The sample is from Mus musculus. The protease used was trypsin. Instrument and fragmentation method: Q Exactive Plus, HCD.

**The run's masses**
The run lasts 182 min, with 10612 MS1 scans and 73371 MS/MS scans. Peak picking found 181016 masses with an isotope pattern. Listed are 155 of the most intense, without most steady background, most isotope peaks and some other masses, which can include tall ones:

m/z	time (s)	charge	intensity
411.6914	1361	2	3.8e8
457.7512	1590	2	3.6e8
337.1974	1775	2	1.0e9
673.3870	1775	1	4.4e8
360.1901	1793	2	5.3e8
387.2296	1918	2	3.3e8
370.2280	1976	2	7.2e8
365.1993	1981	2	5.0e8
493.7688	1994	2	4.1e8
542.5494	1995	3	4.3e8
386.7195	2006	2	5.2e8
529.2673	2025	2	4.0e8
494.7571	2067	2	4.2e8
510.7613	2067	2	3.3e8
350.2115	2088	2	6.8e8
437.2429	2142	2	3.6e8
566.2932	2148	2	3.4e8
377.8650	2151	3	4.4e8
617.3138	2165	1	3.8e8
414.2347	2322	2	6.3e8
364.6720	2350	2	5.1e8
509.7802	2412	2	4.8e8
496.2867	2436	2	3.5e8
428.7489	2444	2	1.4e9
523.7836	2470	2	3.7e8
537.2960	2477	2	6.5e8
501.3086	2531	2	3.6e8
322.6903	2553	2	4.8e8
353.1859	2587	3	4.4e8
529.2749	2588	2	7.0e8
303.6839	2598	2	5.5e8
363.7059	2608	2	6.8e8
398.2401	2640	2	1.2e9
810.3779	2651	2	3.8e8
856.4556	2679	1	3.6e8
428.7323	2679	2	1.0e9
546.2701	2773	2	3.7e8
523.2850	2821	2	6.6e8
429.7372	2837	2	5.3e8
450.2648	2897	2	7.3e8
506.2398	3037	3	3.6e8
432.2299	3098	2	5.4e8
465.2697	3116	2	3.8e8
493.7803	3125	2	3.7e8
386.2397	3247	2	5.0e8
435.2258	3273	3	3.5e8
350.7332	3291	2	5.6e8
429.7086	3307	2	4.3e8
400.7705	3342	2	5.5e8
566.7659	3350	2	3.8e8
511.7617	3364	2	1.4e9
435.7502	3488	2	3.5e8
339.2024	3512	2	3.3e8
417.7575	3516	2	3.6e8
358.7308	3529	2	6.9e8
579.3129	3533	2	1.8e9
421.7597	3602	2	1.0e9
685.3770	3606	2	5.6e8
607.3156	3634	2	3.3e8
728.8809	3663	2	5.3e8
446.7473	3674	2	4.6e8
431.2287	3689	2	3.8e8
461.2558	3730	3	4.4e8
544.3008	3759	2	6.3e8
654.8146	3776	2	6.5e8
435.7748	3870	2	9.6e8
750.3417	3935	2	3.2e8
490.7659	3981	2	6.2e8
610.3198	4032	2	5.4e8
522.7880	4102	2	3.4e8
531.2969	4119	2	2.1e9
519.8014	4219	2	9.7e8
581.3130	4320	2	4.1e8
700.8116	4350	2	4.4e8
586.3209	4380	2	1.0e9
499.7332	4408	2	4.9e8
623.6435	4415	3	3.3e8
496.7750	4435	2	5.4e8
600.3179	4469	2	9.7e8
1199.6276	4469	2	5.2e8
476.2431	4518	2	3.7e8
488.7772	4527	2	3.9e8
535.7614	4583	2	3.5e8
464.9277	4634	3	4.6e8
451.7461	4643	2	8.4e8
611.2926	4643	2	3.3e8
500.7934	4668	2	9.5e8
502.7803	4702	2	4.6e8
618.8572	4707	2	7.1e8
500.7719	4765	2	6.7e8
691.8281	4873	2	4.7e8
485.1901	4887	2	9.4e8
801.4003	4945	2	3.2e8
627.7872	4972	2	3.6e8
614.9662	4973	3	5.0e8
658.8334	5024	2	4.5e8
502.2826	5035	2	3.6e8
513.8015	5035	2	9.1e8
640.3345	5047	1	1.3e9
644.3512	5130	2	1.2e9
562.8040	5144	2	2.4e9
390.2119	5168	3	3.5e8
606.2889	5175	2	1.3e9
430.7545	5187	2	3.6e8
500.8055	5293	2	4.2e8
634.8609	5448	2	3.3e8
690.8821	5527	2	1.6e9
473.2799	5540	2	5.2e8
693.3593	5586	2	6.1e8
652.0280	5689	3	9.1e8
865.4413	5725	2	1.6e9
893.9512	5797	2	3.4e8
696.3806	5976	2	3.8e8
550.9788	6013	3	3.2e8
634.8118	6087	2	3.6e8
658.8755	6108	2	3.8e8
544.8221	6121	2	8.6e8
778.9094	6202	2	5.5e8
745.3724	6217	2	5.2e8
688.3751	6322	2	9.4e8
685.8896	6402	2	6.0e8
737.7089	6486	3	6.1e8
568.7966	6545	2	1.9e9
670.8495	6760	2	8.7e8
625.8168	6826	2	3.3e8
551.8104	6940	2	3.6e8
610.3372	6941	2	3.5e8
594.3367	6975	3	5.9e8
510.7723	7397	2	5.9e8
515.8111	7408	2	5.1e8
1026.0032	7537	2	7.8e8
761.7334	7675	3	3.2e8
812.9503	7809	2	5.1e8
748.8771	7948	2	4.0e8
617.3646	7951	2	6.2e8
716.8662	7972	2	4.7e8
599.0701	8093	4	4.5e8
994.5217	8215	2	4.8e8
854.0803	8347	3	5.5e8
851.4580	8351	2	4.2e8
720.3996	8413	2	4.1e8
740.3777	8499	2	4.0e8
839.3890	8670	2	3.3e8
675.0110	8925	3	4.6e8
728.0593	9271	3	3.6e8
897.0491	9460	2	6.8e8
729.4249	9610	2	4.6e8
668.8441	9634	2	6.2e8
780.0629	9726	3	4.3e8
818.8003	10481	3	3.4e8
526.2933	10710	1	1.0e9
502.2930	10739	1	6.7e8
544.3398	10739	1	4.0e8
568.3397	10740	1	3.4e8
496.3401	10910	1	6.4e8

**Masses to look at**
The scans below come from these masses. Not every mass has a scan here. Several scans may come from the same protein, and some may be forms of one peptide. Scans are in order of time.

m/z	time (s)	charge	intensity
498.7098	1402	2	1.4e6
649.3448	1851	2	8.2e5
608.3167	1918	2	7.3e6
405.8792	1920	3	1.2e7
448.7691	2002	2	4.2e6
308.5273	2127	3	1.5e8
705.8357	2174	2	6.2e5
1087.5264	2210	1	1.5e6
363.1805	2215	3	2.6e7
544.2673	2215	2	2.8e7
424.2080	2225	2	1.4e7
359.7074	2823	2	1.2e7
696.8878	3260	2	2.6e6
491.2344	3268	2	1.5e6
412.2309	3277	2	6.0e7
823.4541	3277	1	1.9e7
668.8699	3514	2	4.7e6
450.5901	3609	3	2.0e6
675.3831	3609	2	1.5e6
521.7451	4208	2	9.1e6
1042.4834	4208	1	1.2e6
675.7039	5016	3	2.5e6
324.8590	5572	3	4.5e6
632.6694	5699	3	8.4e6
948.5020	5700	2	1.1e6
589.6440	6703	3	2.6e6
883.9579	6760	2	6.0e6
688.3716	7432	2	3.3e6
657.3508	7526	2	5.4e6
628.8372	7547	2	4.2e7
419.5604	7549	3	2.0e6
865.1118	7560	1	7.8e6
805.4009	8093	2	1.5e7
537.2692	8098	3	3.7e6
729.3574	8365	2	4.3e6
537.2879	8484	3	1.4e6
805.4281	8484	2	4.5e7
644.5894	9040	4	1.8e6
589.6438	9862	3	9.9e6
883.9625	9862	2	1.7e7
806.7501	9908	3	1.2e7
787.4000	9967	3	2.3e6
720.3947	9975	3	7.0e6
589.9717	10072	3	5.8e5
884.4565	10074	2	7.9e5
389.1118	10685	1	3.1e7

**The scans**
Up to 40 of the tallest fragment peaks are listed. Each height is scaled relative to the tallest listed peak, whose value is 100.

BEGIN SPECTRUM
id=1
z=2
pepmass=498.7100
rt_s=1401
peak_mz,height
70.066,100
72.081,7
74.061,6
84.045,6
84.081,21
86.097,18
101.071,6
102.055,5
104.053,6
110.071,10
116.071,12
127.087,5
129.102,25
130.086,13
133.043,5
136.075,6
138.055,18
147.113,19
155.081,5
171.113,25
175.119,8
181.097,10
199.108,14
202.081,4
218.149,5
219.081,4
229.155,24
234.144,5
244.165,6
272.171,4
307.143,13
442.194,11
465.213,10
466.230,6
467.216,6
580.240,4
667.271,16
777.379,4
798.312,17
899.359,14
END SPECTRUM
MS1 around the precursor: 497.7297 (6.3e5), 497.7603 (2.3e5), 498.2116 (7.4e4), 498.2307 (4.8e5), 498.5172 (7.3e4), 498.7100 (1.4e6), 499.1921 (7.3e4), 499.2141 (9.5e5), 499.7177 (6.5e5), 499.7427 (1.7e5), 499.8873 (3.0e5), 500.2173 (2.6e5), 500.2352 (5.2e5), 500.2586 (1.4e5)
Suggested sequence: PTMSDGTC(+57.02)K
Match probability: 99%
Fragment matches:
mz,ion
70.07,imm P
74.06,imm T
84.08,imm K-NH3
104.05,imm M
129.10,y1-H2O
130.09,y1-NH3
133.04,imm C(cam)
147.11,y1
171.11,a2
181.10,b2-H2O
199.11,b2
219.08,int. MS
307.14,y2
465.21,y4
580.24,y5
667.27,y6
798.31,y7
899.36,y8

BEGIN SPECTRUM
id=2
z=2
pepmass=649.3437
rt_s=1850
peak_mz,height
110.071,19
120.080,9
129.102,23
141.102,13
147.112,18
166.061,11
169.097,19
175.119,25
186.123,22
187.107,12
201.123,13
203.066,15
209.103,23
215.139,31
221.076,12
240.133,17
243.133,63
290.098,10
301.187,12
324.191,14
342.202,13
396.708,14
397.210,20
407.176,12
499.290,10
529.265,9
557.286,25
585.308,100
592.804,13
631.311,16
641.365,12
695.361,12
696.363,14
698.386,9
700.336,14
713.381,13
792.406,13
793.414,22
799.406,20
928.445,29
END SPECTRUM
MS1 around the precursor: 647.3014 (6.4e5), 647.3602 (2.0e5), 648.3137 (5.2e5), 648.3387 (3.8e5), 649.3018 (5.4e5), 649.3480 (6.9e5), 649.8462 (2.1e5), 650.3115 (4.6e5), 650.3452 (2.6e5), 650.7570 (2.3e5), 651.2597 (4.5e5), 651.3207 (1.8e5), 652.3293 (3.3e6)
Suggested sequence: IAK(+57.02)EVDPQGQR
Match probability: 75%
Other possibilities: anything else (prob. 25%)
Fragment matches:
mz,ion
175.12,y1
397.21,b7-NH3²⁺
499.29,b4
557.29,y9²⁺
585.31,y5
592.80,y10²⁺
700.34,y6
713.38,b6
793.41,b7-NH3
799.41,y7
928.45,y8

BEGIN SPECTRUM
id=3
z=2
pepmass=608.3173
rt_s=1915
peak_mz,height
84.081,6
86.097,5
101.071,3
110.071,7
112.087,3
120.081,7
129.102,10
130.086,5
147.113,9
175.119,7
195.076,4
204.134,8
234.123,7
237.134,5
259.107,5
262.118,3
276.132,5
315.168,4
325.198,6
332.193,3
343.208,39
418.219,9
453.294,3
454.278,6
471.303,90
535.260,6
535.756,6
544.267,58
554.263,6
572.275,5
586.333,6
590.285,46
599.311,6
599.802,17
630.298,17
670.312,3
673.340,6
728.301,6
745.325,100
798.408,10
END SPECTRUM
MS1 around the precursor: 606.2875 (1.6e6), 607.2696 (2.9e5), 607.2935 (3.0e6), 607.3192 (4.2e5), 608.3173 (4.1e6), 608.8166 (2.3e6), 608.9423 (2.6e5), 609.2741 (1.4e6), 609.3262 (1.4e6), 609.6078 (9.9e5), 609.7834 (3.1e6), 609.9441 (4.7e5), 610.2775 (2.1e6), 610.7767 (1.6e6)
Suggested sequence: NFRPDDPARK
Match probability: 99%
Fragment matches:
mz,ion
84.08,imm K-NH3
112.09,imm R-NH3
120.08,imm F
129.10,y1-H2O
130.09,y1-NH3
147.11,y1
234.12,a2
262.12,b2
325.20,int. PAR
418.22,b3
453.29,y4-H2O
454.28,y4-NH3
471.30,y4
535.26,b9²⁺
586.33,y5
599.31,parent-H2O²⁺
599.80,parent-NH3²⁺
630.30,b5
728.30,b6-NH3
745.33,b6
798.41,y7

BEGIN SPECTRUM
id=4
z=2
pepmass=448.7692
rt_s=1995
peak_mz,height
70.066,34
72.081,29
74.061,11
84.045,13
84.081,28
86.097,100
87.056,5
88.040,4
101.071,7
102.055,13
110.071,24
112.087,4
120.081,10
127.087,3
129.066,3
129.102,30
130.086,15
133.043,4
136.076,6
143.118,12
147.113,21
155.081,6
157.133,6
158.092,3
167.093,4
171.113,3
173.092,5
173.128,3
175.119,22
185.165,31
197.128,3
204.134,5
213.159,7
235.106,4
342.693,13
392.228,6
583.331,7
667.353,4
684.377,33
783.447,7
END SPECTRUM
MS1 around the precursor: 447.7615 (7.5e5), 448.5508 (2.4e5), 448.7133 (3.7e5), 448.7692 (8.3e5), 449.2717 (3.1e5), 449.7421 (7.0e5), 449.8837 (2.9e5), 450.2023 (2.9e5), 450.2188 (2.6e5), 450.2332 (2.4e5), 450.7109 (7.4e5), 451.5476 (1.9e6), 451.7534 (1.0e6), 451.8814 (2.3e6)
Suggested sequence: IVTTH(+57.02)IR
Match probability: 55%
Other possibilities: anything else (prob. 45%)
Fragment matches:
mz,ion
72.08,imm V
74.06,imm T
86.10,imm L/I
110.07,imm H
112.09,imm R-NH3
158.09,y1-NH3
175.12,y1
185.17,a2
213.16,b2
342.69,y5²⁺
392.23,y6²⁺
583.33,y4
667.35,y5-NH3
684.38,y5
783.45,y6

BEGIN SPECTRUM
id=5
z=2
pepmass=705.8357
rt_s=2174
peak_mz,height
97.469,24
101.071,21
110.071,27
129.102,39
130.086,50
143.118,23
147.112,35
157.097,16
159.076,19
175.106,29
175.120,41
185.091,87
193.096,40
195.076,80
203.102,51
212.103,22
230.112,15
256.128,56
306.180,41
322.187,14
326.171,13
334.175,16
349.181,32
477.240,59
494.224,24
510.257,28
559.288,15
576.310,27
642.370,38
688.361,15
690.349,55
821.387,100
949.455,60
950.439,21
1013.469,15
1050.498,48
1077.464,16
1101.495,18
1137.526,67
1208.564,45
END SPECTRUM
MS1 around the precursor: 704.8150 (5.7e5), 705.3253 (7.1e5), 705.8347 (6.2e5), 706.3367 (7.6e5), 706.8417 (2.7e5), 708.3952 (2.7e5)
Suggested sequence: TTASTQMNVQSSR
Match probability: 99%
Fragment matches:
mz,ion
101.07,imm Q
159.08,int. AS
175.11,a2
175.12,y1
185.09,b2-H2O
203.10,b2
212.10,int. TQ-H2O
230.11,int. TQ
256.13,b3-H2O
349.18,y3
477.24,y4
559.29,y5-NH3
576.31,y5
690.35,y6
821.39,y7
949.46,y8
1050.50,y9
1137.53,y10
1208.56,y11

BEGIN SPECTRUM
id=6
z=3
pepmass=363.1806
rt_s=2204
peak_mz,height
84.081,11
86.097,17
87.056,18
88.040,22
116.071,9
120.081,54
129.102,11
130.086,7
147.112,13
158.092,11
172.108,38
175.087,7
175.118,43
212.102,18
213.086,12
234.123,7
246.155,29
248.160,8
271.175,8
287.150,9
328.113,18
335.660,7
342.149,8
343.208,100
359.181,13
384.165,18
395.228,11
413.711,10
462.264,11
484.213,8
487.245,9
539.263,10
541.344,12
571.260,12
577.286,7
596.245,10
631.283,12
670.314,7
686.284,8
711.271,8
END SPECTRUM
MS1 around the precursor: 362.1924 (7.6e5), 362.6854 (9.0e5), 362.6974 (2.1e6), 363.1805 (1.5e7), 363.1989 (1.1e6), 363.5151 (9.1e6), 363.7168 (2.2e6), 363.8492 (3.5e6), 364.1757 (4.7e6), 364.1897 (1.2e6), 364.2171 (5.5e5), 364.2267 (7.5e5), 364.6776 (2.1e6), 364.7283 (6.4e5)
Suggested sequence: NFRPDDPAR
Match probability: 99%
Fragment matches:
mz,ion
87.06,a1
88.04,imm D
120.08,imm F
158.09,y1-NH3
172.11,y3²⁺
175.12,y1
213.09,int. PD
234.12,a2
246.16,y2
328.11,int. PDD
335.66,y6²⁺
343.21,y3
413.71,y7²⁺
484.21,int. RPDD
487.25,y8²⁺
670.31,y6

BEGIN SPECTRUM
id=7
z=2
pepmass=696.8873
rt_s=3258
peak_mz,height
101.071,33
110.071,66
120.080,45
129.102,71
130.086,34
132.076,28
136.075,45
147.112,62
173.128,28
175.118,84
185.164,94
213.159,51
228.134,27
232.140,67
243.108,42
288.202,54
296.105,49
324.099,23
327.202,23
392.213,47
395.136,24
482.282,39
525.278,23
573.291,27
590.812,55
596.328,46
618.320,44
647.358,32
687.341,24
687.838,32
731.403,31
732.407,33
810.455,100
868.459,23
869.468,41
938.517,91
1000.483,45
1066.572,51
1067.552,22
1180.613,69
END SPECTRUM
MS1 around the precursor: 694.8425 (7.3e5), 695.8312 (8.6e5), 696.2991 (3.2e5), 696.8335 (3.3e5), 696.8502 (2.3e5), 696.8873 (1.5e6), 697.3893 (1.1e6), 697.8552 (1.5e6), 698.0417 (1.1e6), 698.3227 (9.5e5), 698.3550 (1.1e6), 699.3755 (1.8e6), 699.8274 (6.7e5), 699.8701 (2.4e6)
Suggested sequence: VLNQQLTNH(+57.02)IR
Match probability: 90%
Fragment matches:
mz,ion
101.07,imm Q
110.07,imm H
175.12,y1
185.16,a2
213.16,b2
228.13,int. LN
243.11,int. NQ
288.20,y2
327.20,b3
482.28,y3
525.28,y8-NH3²⁺
590.81,y9²⁺
596.33,y4
647.36,y10²⁺
810.46,y6
938.52,y7
1066.57,y8
1180.61,y9

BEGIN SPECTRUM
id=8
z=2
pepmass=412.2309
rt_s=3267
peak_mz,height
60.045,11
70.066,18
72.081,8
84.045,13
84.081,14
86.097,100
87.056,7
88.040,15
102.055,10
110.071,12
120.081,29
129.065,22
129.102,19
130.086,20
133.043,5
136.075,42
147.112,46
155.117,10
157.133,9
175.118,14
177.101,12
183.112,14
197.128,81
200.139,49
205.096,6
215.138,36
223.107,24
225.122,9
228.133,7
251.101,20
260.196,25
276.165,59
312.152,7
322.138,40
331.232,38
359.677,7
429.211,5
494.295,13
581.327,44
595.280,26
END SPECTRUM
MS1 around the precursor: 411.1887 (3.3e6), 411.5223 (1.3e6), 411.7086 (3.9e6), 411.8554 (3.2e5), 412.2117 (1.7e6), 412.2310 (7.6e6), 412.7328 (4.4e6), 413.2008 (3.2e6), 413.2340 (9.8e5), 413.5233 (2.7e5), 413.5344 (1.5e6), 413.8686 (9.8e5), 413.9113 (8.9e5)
Suggested sequence: EISYAIK
Match probability: 95%
Fragment matches:
mz,ion
60.05,imm S
84.05,imm E-H2O
84.08,imm K-NH3
86.10,imm L/I
102.06,a1
129.10,y1-H2O
130.09,y1-NH3
136.08,imm Y
147.11,y1
215.14,a2
223.11,int. SY-CO
225.12,b2-H2O
251.10,int. SY
260.20,y2
312.15,b3-H2O
322.14,int. SYA
331.23,y3
494.30,y4
581.33,y5

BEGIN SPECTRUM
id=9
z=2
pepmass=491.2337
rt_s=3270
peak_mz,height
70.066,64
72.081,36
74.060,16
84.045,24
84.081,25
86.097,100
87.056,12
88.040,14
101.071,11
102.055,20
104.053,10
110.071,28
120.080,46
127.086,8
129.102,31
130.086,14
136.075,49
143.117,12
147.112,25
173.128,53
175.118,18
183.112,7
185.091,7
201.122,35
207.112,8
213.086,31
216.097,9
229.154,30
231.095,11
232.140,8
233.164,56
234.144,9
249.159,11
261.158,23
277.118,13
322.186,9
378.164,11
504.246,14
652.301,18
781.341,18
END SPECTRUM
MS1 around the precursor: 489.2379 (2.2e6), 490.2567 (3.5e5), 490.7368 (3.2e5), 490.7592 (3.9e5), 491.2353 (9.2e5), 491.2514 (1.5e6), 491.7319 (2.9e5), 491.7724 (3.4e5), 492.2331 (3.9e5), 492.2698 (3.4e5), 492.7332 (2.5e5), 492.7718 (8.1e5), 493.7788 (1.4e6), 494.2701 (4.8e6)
Suggested sequence: SLEGFSEGR
Match probability: 98%
Fragment matches:
mz,ion
84.05,imm E-H2O
86.10,imm L/I
102.06,imm E
120.08,imm F
173.13,a2
175.12,y1
183.11,b2-H2O
201.12,b2
216.10,y4-NH3²⁺
232.14,y2
652.30,y6
781.34,y7

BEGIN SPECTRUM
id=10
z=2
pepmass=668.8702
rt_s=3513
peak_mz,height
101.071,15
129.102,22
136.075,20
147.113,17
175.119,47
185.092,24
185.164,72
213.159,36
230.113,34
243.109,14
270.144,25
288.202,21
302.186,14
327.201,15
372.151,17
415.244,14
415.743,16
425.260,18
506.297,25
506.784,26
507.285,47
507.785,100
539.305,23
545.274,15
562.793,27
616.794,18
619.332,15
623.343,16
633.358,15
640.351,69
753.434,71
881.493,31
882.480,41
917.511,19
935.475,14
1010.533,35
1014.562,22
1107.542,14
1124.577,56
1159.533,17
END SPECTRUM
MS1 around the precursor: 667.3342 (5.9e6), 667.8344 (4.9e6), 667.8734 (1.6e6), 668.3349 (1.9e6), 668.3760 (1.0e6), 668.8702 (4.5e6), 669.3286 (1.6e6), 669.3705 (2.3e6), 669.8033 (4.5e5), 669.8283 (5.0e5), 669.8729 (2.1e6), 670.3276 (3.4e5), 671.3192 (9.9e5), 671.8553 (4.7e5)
Compared with scan 7, this peptide measures about 56.03 Da lighter. The peaks in common include scan 7's b2, b3, y1 and y2. Moved by the same mass, divided by the ion's charge: that scan's y7 to 882.48, y8 to 1010.53, y9 to 1124.58, y9²⁺ to 562.79, y10²⁺ to 619.33.
Suggested sequence: VLNQQ(+0.98)LTNHIR
Match probability: 60%
Other possibilities: VLNQ(+0.98)QLTNHIR (prob. 35%)
The doubt is over which residue is modified.
Fragment matches (best match):
mz,ion
101.07,imm Q
175.12,y1
185.16,a2
213.16,b2
243.11,int. NQ
288.20,y2
327.20,b3
372.15,int. NQQ(+0.98)
425.26,y3
539.31,y4
562.79,y9²⁺
619.33,y10²⁺
640.35,y5
753.43,y6
882.48,y7
1010.53,y8
1107.54,y9-NH3
1124.58,y9

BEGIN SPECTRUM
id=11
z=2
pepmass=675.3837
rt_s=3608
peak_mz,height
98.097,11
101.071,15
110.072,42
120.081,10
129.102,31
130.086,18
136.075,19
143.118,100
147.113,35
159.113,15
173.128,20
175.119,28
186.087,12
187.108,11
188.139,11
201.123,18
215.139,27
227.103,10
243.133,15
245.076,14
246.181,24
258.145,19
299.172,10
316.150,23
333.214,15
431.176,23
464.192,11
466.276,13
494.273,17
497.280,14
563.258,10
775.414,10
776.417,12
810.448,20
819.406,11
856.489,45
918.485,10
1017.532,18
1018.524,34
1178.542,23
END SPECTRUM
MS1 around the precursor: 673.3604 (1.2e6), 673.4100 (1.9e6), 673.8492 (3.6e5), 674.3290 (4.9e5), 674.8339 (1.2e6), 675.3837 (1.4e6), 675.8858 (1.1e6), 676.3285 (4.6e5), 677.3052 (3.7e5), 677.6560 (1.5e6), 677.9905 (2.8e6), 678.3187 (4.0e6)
Suggested sequence: SLGVHPNNVVSVK
Match probability: 99%
Fragment matches:
mz,ion
110.07,imm H
129.10,y1-H2O
130.09,y1-NH3
147.11,y1
173.13,a2
201.12,b2
246.18,y2
258.15,b3
333.21,y3
466.28,a5
494.27,b5
497.28,y9²⁺
819.41,b8
856.49,y8
918.49,b9

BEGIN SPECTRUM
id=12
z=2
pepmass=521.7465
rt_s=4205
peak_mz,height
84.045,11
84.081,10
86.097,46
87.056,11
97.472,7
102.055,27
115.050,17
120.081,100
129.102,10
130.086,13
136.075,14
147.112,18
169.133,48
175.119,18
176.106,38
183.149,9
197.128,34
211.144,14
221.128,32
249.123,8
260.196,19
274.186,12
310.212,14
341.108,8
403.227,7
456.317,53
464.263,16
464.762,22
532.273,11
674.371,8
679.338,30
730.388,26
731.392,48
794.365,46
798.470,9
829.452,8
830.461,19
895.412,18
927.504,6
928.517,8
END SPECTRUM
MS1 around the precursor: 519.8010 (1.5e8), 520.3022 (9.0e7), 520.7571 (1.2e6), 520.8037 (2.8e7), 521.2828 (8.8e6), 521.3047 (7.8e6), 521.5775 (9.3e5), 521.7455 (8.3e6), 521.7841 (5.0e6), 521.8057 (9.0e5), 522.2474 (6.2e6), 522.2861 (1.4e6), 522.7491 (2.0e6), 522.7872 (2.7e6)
Suggested sequence: FTDFEEVR
Match probability: 99%
Fragment matches:
mz,ion
84.05,imm E-H2O
102.06,imm E
120.08,imm F
175.12,y1
221.13,a2
249.12,b2
274.19,y2
403.23,y3
532.27,y4
679.34,y5
794.37,y6
895.41,y7

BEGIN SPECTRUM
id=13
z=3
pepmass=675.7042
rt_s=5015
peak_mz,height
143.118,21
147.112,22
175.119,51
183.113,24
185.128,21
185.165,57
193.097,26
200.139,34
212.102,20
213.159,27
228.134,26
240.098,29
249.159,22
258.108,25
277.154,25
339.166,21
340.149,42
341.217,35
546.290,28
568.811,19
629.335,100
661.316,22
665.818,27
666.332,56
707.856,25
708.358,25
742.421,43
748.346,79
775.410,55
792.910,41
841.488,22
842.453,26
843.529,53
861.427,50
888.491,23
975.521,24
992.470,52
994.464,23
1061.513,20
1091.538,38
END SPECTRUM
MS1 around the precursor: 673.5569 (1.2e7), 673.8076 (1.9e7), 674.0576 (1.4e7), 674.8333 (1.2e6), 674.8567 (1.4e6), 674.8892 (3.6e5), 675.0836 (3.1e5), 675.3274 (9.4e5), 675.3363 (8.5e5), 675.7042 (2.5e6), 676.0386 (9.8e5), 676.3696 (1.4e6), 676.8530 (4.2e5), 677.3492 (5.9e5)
Suggested sequence: LVQVGIYN(+0.98)GTHVIPNDRK with an M+1 precursor
Match probability: 85%
Other possibilities: anything else (prob. 15%)
Fragment matches:
mz,ion
147.11,y1
185.17,a2
213.16,b2
341.22,b3
568.81,y10²⁺
629.34,y5
707.86,y12²⁺
708.36,y12²⁺+i
742.42,y6
792.91,y14²⁺
841.49,y7

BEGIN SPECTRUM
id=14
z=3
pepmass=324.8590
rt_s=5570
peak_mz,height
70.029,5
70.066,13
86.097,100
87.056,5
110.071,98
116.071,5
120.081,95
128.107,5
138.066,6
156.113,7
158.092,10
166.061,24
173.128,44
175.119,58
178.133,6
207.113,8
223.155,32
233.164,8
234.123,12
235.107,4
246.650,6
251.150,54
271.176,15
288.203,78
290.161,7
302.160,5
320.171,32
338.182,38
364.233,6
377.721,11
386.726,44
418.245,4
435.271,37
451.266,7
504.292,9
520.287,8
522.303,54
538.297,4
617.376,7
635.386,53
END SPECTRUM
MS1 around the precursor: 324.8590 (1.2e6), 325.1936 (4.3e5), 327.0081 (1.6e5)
Suggested sequence: SIHLSFLR
Match probability: 99%
Fragment matches:
mz,ion
86.10,imm L/I
110.07,imm H
120.08,imm F
158.09,y1-NH3
173.13,a2
175.12,y1
207.11,int. SF-CO
223.16,int. IH-CO
235.11,int. SF
251.15,int. IH
271.18,y2-NH3
288.20,y2
320.17,b3-H2O
338.18,b3
364.23,int. IHL
377.72,y6-H2O²⁺
386.73,y6²⁺
418.25,y3-NH3
435.27,y3
451.27,b4
504.29,y4-H2O
520.29,b5-H2O
522.30,y4
538.30,b5
617.38,y5-H2O
635.39,y5

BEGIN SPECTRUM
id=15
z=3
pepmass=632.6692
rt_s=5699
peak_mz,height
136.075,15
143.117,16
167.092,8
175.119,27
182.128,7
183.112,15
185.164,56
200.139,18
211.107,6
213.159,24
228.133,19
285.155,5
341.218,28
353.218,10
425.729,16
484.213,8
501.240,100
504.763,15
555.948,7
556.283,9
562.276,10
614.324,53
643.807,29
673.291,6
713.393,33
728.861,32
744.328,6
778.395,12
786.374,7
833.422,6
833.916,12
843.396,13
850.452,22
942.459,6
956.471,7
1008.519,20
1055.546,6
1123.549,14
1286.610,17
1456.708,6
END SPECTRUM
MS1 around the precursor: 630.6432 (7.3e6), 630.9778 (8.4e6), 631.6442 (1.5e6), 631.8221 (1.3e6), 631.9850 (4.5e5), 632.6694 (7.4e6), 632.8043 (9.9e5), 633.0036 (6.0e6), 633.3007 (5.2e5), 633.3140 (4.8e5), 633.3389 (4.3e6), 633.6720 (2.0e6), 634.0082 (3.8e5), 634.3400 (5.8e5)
Suggested sequence: LVQVGIYN(+0.98)GTHVIPNDR
Match probability: 99%
Fragment matches:
mz,ion
136.08,imm Y
175.12,y1
185.16,a2
200.14,int. VQ-CO
213.16,b2
228.13,int. VQ
285.16,int. QVG
341.22,b3
425.73,y7²⁺
484.21,y4-NH3
501.24,y4
504.76,y9²⁺
562.28,y10²⁺
614.32,y5
643.81,y11²⁺
713.39,y6
728.86,y13²⁺
778.40,y14²⁺
833.42,y7-NH3
833.92,y15-NH3²⁺
850.45,y7
1008.52,y9
1123.55,y10
1286.61,y11
1456.71,y13

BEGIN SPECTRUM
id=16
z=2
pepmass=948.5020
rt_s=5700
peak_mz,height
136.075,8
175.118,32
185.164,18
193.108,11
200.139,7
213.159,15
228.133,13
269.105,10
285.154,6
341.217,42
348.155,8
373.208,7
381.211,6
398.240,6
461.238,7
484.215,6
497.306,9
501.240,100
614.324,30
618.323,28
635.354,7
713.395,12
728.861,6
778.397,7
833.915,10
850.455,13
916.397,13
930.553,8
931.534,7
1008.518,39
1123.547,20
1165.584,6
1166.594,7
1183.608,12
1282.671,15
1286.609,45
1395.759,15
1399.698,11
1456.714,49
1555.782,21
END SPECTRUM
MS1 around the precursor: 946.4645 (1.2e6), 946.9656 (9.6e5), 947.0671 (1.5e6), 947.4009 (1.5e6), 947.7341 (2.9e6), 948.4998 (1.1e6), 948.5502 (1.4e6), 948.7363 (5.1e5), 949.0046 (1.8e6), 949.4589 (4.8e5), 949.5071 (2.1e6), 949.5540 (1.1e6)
Same neutral mass as scan 15, in a different charge state and at about the same time. Shared peaks include scan 15's y6, y7, y9, y10, y11, y13, y13²⁺ and y14²⁺.
Suggested sequence: LVQVGIYN(+0.98)GTHVIPNDR
Match probability: 99%
Fragment matches:
mz,ion
136.08,imm Y
175.12,y1
185.16,a2
200.14,int. VQ-CO
213.16,b2
228.13,int. VQ
285.15,int. QVG
341.22,b3
398.24,int. QVGI
484.22,y4-NH3
497.31,b5
501.24,y4
614.32,y5
713.40,y6
728.86,y13²⁺
778.40,y14²⁺
833.92,y15-NH3²⁺
850.46,y7
1008.52,y9
1123.55,y10
1183.61,b11
1282.67,b12
1286.61,y11
1395.76,b13
1399.70,y12
1456.71,y13
1555.78,y14

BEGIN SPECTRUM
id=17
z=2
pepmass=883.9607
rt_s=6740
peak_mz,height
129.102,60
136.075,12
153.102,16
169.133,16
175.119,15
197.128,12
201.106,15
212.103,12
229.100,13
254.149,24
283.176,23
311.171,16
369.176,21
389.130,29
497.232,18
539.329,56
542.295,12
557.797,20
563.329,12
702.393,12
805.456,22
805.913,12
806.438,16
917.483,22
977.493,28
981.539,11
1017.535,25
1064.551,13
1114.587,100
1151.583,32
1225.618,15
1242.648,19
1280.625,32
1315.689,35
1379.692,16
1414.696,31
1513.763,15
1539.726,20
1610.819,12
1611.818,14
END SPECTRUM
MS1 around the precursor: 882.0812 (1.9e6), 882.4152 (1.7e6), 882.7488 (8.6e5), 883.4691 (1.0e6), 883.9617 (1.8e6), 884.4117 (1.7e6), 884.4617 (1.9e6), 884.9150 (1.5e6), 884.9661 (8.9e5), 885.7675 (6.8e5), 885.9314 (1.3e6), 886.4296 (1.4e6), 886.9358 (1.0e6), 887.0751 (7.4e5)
Suggested sequence: (+57.02)-VPVGDQPPDIEFQIR
Match probability: 75%
Other possibilities: anything else (prob. 25%)
Fragment matches:
mz,ion
129.10,a1
169.13,int. PV-CO
175.12,y1
197.13,int. PV
254.15,b2
369.18,int. PVGD
497.23,int. PVGDQ
557.80,y9²⁺
563.33,y4
805.46,y6
805.91,y14²⁺
1017.54,y8
1114.59,y9
1225.62,y10-NH3
1242.65,y10
1414.70,y12
1513.76,y13
1610.82,y14
1611.82,y14+i

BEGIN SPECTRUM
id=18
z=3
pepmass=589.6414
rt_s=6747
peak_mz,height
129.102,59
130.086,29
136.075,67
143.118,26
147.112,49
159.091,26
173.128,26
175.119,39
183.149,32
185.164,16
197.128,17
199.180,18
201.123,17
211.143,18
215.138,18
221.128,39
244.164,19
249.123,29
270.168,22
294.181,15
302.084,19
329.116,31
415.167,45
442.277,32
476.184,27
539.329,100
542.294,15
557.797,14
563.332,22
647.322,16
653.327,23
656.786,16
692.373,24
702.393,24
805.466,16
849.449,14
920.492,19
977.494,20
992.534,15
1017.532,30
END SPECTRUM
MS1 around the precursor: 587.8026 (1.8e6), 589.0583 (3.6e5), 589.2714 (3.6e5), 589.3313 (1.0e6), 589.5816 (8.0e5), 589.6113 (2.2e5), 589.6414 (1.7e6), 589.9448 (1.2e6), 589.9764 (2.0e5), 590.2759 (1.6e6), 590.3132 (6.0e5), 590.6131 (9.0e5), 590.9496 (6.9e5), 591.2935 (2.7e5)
Suggested sequence: VPVGD(+57.02)QPPDIEFQIR
Match probability: 25%
Other possibilities: (+57.02)-VPVGDQPPDIEFQIR (prob. 20%); anything else (prob. 55%)
The doubt is over which residue is modified.
Fragment matches (best match):
mz,ion
175.12,y1
197.13,b2
557.80,y9²⁺
563.33,y4
653.33,b6
692.37,y5
805.47,y6
920.49,y7
1017.53,y8

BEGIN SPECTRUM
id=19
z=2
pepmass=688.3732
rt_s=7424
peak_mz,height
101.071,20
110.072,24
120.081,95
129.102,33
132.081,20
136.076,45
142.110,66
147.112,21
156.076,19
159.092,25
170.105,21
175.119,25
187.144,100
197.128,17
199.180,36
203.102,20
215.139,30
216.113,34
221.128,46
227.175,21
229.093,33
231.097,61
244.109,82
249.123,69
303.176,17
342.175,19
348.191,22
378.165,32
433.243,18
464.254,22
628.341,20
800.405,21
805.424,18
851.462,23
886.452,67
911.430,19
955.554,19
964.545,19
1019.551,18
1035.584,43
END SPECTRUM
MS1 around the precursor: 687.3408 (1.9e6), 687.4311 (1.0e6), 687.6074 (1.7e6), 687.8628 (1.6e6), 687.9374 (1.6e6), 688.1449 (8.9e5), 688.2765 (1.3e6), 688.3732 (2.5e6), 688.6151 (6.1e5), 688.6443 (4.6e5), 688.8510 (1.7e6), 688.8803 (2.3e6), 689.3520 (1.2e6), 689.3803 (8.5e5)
Suggested sequence: GWLTINNIGIM(+15.99)K
Match probability: 90%
Fragment matches:
mz,ion
129.10,y1-H2O
147.11,y1
159.09,imm W
216.11,a2
244.11,b2
464.25,y4
805.42,y7
955.55,y9-CH4SO
1019.55,y9
Likely co-fragmented peptide: NNIALALEVTYR, charge 2, m/z 688.88; its peaks: y1 175.12, b2 229.09, b3 342.18, y7 851.46, y8 964.55, y9 1035.58

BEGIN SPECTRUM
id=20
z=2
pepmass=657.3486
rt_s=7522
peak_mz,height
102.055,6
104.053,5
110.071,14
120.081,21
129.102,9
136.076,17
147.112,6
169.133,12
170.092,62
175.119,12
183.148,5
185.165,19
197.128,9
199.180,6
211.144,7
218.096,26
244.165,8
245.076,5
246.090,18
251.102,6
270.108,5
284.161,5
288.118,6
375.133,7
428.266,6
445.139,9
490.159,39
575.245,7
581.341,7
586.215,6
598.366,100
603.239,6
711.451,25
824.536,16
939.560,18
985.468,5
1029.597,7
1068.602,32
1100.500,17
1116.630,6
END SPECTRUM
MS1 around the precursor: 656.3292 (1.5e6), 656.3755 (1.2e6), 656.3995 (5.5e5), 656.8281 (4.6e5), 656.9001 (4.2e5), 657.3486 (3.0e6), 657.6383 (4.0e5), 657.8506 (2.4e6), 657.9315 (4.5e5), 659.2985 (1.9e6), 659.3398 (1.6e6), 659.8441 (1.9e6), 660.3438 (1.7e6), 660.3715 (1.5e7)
Suggested sequence: (+57.02)-GMEDLIPLVNR
Match probability: 70%
Other possibilities: anything else (prob. 30%)
Fragment matches:
mz,ion
102.06,imm E
104.05,imm M
175.12,y1
183.15,int. IP-CO
211.14,int. IP
218.10,a2
245.08,int. ED
246.09,b2
375.13,b3
490.16,b4
575.25,a5
581.34,y5-NH3
598.37,y5
603.24,b5
711.45,y6
824.54,y7
939.56,y8
1068.60,y9

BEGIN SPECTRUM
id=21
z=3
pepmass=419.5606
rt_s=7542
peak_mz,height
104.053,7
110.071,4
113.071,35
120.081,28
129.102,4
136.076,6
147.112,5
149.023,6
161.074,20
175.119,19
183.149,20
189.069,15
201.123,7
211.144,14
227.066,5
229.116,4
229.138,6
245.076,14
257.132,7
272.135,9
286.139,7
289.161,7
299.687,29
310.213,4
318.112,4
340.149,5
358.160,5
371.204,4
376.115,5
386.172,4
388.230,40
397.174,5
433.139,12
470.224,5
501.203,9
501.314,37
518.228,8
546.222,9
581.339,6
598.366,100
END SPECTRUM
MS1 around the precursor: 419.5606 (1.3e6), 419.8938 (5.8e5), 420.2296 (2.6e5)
Suggested sequence: GMEDLIPLVNR
Match probability: 99%
Fragment matches:
mz,ion
104.05,imm M
161.07,a2
175.12,y1
183.15,int. IP-CO
189.07,b2
201.12,int. DL-CO
211.14,int. IP
227.07,int. ED-H2O
229.12,int. DL
245.08,int. ED
272.14,y2-NH3
289.16,y2
299.69,y5²⁺
310.21,int. PLV
318.11,b3
340.15,int. EDL-H2O
358.16,int. EDL
371.20,y3-NH3
376.12,int. MED
388.23,y3
433.14,b4
501.31,y4
518.23,a5
546.22,b5
581.34,y5-NH3
598.37,y5

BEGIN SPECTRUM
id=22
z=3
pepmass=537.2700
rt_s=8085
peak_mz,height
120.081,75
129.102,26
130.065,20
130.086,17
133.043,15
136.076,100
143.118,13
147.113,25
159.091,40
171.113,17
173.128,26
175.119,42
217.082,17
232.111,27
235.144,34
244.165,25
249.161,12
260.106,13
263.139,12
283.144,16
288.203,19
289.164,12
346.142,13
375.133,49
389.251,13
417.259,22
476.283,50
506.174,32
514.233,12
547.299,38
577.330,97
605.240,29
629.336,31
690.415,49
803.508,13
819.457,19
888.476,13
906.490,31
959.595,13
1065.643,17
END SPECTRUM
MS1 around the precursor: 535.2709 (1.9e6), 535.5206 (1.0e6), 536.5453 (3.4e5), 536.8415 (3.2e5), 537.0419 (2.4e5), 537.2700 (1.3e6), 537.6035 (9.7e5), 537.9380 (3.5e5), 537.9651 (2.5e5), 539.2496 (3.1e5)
Suggested sequence: C(+57.02)VDMVVSELTSTIR
Match probability: 99%
Fragment matches:
mz,ion
133.04,a1
175.12,y1
217.08,int. SE
232.11,a2
260.11,b2
288.20,y2
346.14,int. VDM
375.13,b3
389.25,y3
476.28,y4
506.17,b4
577.33,y5
605.24,b5
690.42,y6
819.46,y7
888.48,y8-H2O
906.49,y8

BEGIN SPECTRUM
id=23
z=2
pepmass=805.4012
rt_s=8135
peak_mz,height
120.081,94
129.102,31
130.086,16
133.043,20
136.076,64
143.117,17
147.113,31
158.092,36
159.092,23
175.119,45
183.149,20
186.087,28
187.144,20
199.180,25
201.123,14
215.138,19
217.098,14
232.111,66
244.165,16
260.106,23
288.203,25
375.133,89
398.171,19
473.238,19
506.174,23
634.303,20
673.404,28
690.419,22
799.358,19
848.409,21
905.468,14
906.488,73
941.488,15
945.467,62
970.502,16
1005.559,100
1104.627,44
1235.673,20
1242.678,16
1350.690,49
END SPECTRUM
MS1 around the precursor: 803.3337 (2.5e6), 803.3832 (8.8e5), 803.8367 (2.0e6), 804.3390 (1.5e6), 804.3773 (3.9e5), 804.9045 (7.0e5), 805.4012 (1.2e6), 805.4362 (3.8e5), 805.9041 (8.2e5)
Same neutral mass as scan 22, at another charge. The peaks in common include that scan's b2, b3, b4, y1, y2, y6 and y8.
Suggested sequence: C(+57.02)VDMVVSELTSTIR
Match probability: 99%
Fragment matches:
mz,ion
133.04,a1
158.09,y1-NH3
175.12,y1
187.14,int. LT-CO
215.14,int. LT
232.11,a2
260.11,b2
288.20,y2
375.13,b3
506.17,b4
690.42,y6
906.49,y8
1005.56,y9
1104.63,y10
1235.67,y11
1350.69,y12

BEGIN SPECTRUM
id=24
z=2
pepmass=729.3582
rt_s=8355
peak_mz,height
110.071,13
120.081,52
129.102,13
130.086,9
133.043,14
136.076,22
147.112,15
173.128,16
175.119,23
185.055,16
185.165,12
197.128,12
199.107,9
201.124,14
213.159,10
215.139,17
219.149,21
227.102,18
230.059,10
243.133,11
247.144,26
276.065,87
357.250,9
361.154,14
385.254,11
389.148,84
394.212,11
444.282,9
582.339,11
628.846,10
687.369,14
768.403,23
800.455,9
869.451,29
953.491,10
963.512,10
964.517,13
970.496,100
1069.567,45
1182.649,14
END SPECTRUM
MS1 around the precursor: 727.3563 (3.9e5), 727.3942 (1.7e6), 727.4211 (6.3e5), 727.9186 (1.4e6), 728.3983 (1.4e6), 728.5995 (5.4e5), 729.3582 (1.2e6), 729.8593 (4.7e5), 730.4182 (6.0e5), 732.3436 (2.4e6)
Suggested sequence: C(+57.02)DLVTTGELFFR
Match probability: 99%
Fragment matches:
mz,ion
120.08,imm F
133.04,a1
173.13,int. VT-CO
175.12,y1
185.17,int. LV-CO
201.12,int. VT
213.16,int. LV
215.14,int. EL-CO
243.13,int. EL
276.07,b2
361.15,a3
389.15,b3
582.34,y4
768.40,y6
869.45,y7
970.50,y8
1069.57,y9
1182.65,y10

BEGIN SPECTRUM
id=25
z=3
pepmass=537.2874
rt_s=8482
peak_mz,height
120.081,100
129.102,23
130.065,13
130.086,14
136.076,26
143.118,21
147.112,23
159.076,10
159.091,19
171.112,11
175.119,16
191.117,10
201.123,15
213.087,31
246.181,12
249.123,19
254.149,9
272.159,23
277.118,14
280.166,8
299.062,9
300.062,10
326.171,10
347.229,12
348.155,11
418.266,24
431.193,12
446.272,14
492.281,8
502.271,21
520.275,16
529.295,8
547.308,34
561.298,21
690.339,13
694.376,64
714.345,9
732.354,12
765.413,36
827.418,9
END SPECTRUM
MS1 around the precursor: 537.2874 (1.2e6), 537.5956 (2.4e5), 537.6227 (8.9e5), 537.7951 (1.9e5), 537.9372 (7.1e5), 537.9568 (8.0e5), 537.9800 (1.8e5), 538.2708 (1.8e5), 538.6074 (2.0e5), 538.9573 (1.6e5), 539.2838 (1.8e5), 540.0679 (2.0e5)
Suggested sequence: TGLFTPDLAFEATVK
Match probability: 99%
Fragment matches:
mz,ion
120.08,imm F
129.10,y1-H2O
130.09,y1-NH3
143.12,int. GL-CO
147.11,y1
159.08,b2
171.11,int. GL
201.12,y4-NH3²⁺
213.09,int. PD
246.18,y2
249.12,int. FT
254.15,b3-H2O
272.16,b3
277.12,int. FE
326.17,int. PDL
347.23,y3
348.16,int. AFE
418.27,y4
492.28,a5
520.28,b5
529.30,y5-H2O
547.31,y5
694.38,y6
714.35,b7-H2O
732.35,b7
765.41,y7

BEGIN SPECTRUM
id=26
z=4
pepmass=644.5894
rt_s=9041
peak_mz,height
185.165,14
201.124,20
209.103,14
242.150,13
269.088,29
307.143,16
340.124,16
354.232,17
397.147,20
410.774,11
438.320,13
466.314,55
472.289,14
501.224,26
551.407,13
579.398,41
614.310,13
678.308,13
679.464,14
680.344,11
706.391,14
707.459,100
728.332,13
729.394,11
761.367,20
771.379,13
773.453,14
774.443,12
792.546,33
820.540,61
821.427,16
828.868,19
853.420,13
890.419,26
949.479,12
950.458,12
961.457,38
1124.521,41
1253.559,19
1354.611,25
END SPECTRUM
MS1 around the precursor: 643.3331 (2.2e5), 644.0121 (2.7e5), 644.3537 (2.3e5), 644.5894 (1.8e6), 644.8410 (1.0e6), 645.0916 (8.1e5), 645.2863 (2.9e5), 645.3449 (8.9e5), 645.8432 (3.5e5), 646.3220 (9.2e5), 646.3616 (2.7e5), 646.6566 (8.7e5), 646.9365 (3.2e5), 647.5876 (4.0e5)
Suggested sequence: RPLVLQLVNSTTEYAEFLH(+57.02)C(+57.02)K
Match probability: 90%
Fragment matches:
mz,ion
242.15,int. LQ
307.14,y2
354.23,b6²⁺
410.77,b7²⁺
438.32,a4
466.31,b4
501.22,y3
551.41,a5
579.40,b5
614.31,y4
679.46,a6
707.46,b6
728.33,y11²⁺
792.55,a7
820.54,b7
828.87,y13²⁺
890.42,y6
961.46,y7
1124.52,y8
1253.56,y9
1354.61,y10

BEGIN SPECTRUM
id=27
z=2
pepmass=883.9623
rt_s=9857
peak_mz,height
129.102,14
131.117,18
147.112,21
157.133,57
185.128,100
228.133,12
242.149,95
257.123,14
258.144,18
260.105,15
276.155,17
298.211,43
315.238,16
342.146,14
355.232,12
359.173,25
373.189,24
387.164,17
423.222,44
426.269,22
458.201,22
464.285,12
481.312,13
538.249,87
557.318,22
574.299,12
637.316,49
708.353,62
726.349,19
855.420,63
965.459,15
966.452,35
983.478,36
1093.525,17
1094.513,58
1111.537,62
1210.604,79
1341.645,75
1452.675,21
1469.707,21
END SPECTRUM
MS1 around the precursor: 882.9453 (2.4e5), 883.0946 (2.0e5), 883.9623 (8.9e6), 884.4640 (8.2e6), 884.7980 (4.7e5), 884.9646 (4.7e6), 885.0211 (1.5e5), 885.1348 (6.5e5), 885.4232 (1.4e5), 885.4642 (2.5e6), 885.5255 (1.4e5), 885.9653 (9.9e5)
Suggested sequence: ALLQMVQQFAVDFEK
Match probability: 99%
Fragment matches:
mz,ion
129.10,y1-H2O
147.11,y1
157.13,a2
185.13,b2
228.13,int. VQ
242.15,int. LQ
257.12,int. QQ
258.14,y2-H2O
260.11,int. QM
276.16,y2
298.21,b3
355.23,int. LLQ
359.17,int. QMV
373.19,int. LQM
423.22,y3
426.27,b4
538.25,y4
637.32,y5
708.35,y6
726.35,y12-H2O²⁺
855.42,y7
965.46,y8-H2O
966.45,y8-NH3
983.48,y8
1093.53,y9-H2O
1094.51,y9-NH3
1111.54,y9
1210.60,y10
1341.65,y11
1452.68,y12-NH3
1469.71,y12

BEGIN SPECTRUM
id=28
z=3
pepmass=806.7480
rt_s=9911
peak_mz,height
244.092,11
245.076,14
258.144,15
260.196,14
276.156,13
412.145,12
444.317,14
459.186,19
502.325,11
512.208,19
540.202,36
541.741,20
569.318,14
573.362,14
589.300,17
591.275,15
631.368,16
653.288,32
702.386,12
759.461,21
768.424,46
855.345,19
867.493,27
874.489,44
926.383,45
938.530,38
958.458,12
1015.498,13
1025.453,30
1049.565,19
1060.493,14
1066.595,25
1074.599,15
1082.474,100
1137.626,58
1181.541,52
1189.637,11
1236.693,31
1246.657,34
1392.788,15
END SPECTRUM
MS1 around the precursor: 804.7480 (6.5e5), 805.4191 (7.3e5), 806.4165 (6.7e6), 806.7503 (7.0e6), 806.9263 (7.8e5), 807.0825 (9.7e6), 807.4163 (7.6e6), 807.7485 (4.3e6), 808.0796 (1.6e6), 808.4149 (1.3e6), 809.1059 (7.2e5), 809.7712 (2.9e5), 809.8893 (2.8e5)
Suggested sequence: N(+0.98)ESAHISDAVGVVAQAVHELLEK with an M+1 precursor
Match probability: 90%
Fragment matches:
mz,ion
245.08,b2
258.14,y2-H2O
276.16,y2
502.33,y4
512.21,a5
540.20,b5
541.74,b11²⁺
569.32,y10²⁺
591.28,b12²⁺
631.37,y5
653.29,b6
768.42,y6
855.35,b8
867.49,y7
926.38,b9
938.53,y8
958.46,b19²⁺
1025.45,b10
1049.57,y9-NH3
1066.60,y9
1082.47,b11
1137.63,y10
1181.54,b12
1236.69,y11
1392.79,y13

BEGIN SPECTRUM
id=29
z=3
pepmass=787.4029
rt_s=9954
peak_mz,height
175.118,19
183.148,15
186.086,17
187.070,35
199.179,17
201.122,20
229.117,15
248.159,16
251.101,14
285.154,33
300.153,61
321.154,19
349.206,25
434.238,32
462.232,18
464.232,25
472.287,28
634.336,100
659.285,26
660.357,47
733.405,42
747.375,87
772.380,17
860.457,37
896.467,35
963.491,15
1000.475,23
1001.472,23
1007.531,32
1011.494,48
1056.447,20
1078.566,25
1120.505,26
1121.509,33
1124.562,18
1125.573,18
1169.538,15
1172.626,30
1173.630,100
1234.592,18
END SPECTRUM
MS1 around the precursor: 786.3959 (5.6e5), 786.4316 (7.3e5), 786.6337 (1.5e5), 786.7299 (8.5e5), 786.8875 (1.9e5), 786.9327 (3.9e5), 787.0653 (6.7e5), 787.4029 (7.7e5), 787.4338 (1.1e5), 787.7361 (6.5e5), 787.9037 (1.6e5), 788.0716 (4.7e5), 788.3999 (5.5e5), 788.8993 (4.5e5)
Suggested sequence: NAVLDEANNDILAFLSGMPVTR
Match probability: 99%
Fragment matches:
mz,ion
175.12,y1
186.09,b2
285.15,b3
472.29,y4
747.38,y7
860.46,y8
1007.53,y9
1056.45,b10
1078.57,y10
1169.54,b11
1173.63,y11-H2O

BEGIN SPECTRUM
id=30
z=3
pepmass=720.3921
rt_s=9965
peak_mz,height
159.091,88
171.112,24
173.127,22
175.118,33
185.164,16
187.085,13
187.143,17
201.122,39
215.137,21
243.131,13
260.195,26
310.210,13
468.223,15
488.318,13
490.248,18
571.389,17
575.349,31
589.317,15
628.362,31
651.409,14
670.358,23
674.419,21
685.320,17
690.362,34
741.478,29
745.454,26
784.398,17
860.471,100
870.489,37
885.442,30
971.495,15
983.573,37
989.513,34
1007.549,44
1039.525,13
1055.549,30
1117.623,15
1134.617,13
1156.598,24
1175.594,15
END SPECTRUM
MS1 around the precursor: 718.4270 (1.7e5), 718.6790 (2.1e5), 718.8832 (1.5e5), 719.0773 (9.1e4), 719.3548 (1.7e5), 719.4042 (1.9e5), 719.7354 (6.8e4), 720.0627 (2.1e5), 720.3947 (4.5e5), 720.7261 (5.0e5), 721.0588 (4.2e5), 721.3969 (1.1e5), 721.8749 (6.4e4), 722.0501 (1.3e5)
Suggested sequence: PLVC(+57.02)ISPNASLFDAVSSLIR
Match probability: 98%
Fragment matches:
mz,ion
175.12,y1
310.21,b3
488.32,y4
575.35,y5
670.36,b6
674.42,y6
745.45,y7
1007.55,y9
1039.53,b10

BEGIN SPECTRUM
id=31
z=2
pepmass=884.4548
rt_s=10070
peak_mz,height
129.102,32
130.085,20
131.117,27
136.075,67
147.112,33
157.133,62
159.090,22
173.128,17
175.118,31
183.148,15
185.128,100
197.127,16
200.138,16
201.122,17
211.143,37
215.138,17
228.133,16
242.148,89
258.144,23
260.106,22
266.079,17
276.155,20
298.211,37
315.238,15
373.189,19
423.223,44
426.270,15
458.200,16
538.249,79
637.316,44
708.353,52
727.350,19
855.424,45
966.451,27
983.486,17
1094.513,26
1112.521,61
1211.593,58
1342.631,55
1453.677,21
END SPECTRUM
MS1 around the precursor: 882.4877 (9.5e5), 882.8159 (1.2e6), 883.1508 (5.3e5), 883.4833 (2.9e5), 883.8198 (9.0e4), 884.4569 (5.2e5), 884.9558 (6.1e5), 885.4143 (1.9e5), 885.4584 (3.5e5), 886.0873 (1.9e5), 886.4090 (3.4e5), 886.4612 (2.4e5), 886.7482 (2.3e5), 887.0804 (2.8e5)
Against scan 27, this peptide measures about 0.98 Da heavier. Recurring here: that scan's y1, y2, y3, y4, y5, y6, y7 and y8. Shifted by that mass: scan 27's y9 to 1112.52, y10 to 1211.59, y11 to 1342.63.
Suggested sequence: ALLQMVQ(+0.98)QFAVDFEK
Match probability: 99%
Fragment matches:
mz,ion
129.10,y1-H2O
130.09,y1-NH3
147.11,y1
157.13,a2
185.13,b2
242.15,int. LQ
258.14,y2-H2O
260.11,int. QM
276.16,y2
298.21,b3
373.19,int. LQM
423.22,y3
426.27,b4
538.25,y4
637.32,y5
708.35,y6
855.42,y7
966.45,y8-NH3
983.49,y8
1094.51,y9-H2O
1112.52,y9
1211.59,y10
1342.63,y11

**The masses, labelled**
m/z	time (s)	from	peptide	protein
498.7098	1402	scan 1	PTMSDGTC(+57.02)K	Grin1
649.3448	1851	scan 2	IAK(+57.02)EVDPQGQR (uncertain)	Dnm1, if the peptide is right
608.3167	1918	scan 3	NFRPDDPARK	Dnm1
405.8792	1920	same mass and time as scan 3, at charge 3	NFRPDDPARK	Dnm1
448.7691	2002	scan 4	IVTTH(+57.02)IR (uncertain)	Dnm1, if the peptide is right
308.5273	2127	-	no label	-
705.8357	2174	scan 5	TTASTQMNVQSSR	Kif21a (or a close relative)
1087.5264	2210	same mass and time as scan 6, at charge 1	NFRPDDPAR	Dnm1
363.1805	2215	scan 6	NFRPDDPAR	Dnm1
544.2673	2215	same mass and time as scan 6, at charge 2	NFRPDDPAR	Dnm1
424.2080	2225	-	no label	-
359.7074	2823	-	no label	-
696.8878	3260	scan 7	VLNQQLTNH(+57.02)IR	Dnm1 (or a close relative)
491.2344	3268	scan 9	SLEGFSEGR	Dagla
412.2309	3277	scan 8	EISYAIK	Dnm1 (or a close relative)
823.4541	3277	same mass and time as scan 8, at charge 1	EISYAIK	Dnm1 (or a close relative)
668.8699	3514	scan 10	VLNQQ(+0.98)LTNHIR (site uncertain)	Dnm1 (or a close relative)
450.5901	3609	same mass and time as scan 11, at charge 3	SLGVHPNNVVSVK	Kif21a
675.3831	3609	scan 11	SLGVHPNNVVSVK	Kif21a
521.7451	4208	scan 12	FTDFEEVR	Dnm1
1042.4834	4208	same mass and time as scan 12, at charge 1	FTDFEEVR	Dnm1
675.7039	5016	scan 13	LVQVGIYN(+0.98)GTHVIPNDRK with an M+1 precursor	Grin1
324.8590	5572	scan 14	SIHLSFLR	Grin1
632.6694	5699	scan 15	LVQVGIYN(+0.98)GTHVIPNDR	Grin1
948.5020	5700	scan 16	LVQVGIYN(+0.98)GTHVIPNDR	Grin1
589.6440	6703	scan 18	VPVGD(+57.02)QPPDIEFQIR (only a guess)	Dnm1, if the peptide is right
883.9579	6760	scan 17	(+57.02)-VPVGDQPPDIEFQIR (uncertain)	Dnm1, if the peptide is right
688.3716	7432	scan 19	GWLTINNIGIM(+15.99)K	Dnm1
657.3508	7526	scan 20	(+57.02)-GMEDLIPLVNR (uncertain)	Dnm1, if the peptide is right
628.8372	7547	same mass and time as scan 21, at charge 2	GMEDLIPLVNR	Dnm1
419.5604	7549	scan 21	GMEDLIPLVNR	Dnm1
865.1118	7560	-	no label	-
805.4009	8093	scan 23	C(+57.02)VDMVVSELTSTIR	a variant or close relative of Dnm1
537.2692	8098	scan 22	C(+57.02)VDMVVSELTSTIR	a variant or close relative of Dnm1
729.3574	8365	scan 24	C(+57.02)DLVTTGELFFR	Grin1
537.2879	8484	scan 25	TGLFTPDLAFEATVK	a variant or close relative of Dnm1
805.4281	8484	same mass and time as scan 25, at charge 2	TGLFTPDLAFEATVK	a variant or close relative of Dnm1
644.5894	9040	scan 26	RPLVLQLVNSTTEYAEFLH(+57.02)C(+57.02)K	Dnm1
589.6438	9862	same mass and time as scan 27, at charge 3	ALLQMVQQFAVDFEK	Dnm1 (or a close relative)
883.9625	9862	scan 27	ALLQMVQQFAVDFEK	Dnm1 (or a close relative)
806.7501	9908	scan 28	N(+0.98)ESAHISDAVGVVAQAVHELLEK with an M+1 precursor	Grin1
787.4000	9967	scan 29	NAVLDEANNDILAFLSGMPVTR	Dagla
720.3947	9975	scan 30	PLVC(+57.02)ISPNASLFDAVSSLIR	Prkag1
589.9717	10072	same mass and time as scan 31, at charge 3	ALLQMVQ(+0.98)QFAVDFEK	Dnm1 (or a close relative)
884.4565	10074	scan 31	ALLQMVQ(+0.98)QFAVDFEK	Dnm1 (or a close relative)
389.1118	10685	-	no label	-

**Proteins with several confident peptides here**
- Scans 1, 13, 14, 15, 16, 24 and 28: 6 peptides of Glutamate receptor ionotropic, NMDA 1 (Grin1, P35438). These scans cover residues 132-139, 276-298, 361-378, 413-421 and 744-755 of its 938 residues.
- Scans 3, 6, 7, 8, 10, 12, 19, 21, 22, 23, 25, 26, 27 and 31: 11 peptides of Dynamin-1 (Dnm1, P39053) or of its close relatives. Scans 2, 4, 17, 18 and 20 may belong here too.
- Scans 5 and 11: 2 peptides of Kinesin-like protein KIF21A (Kif21a, Q9QXL2). These scans cover residues 213-225 and 1380-1392 of its 1672 residues. 1 of the peptides could also come from a close relative.
- Scans 9 and 29: 2 peptides of Diacylglycerol lipase-alpha (Dagla, Q6WQJ1). These scans cover residues 252-273 and 733-741 of its 1044 residues.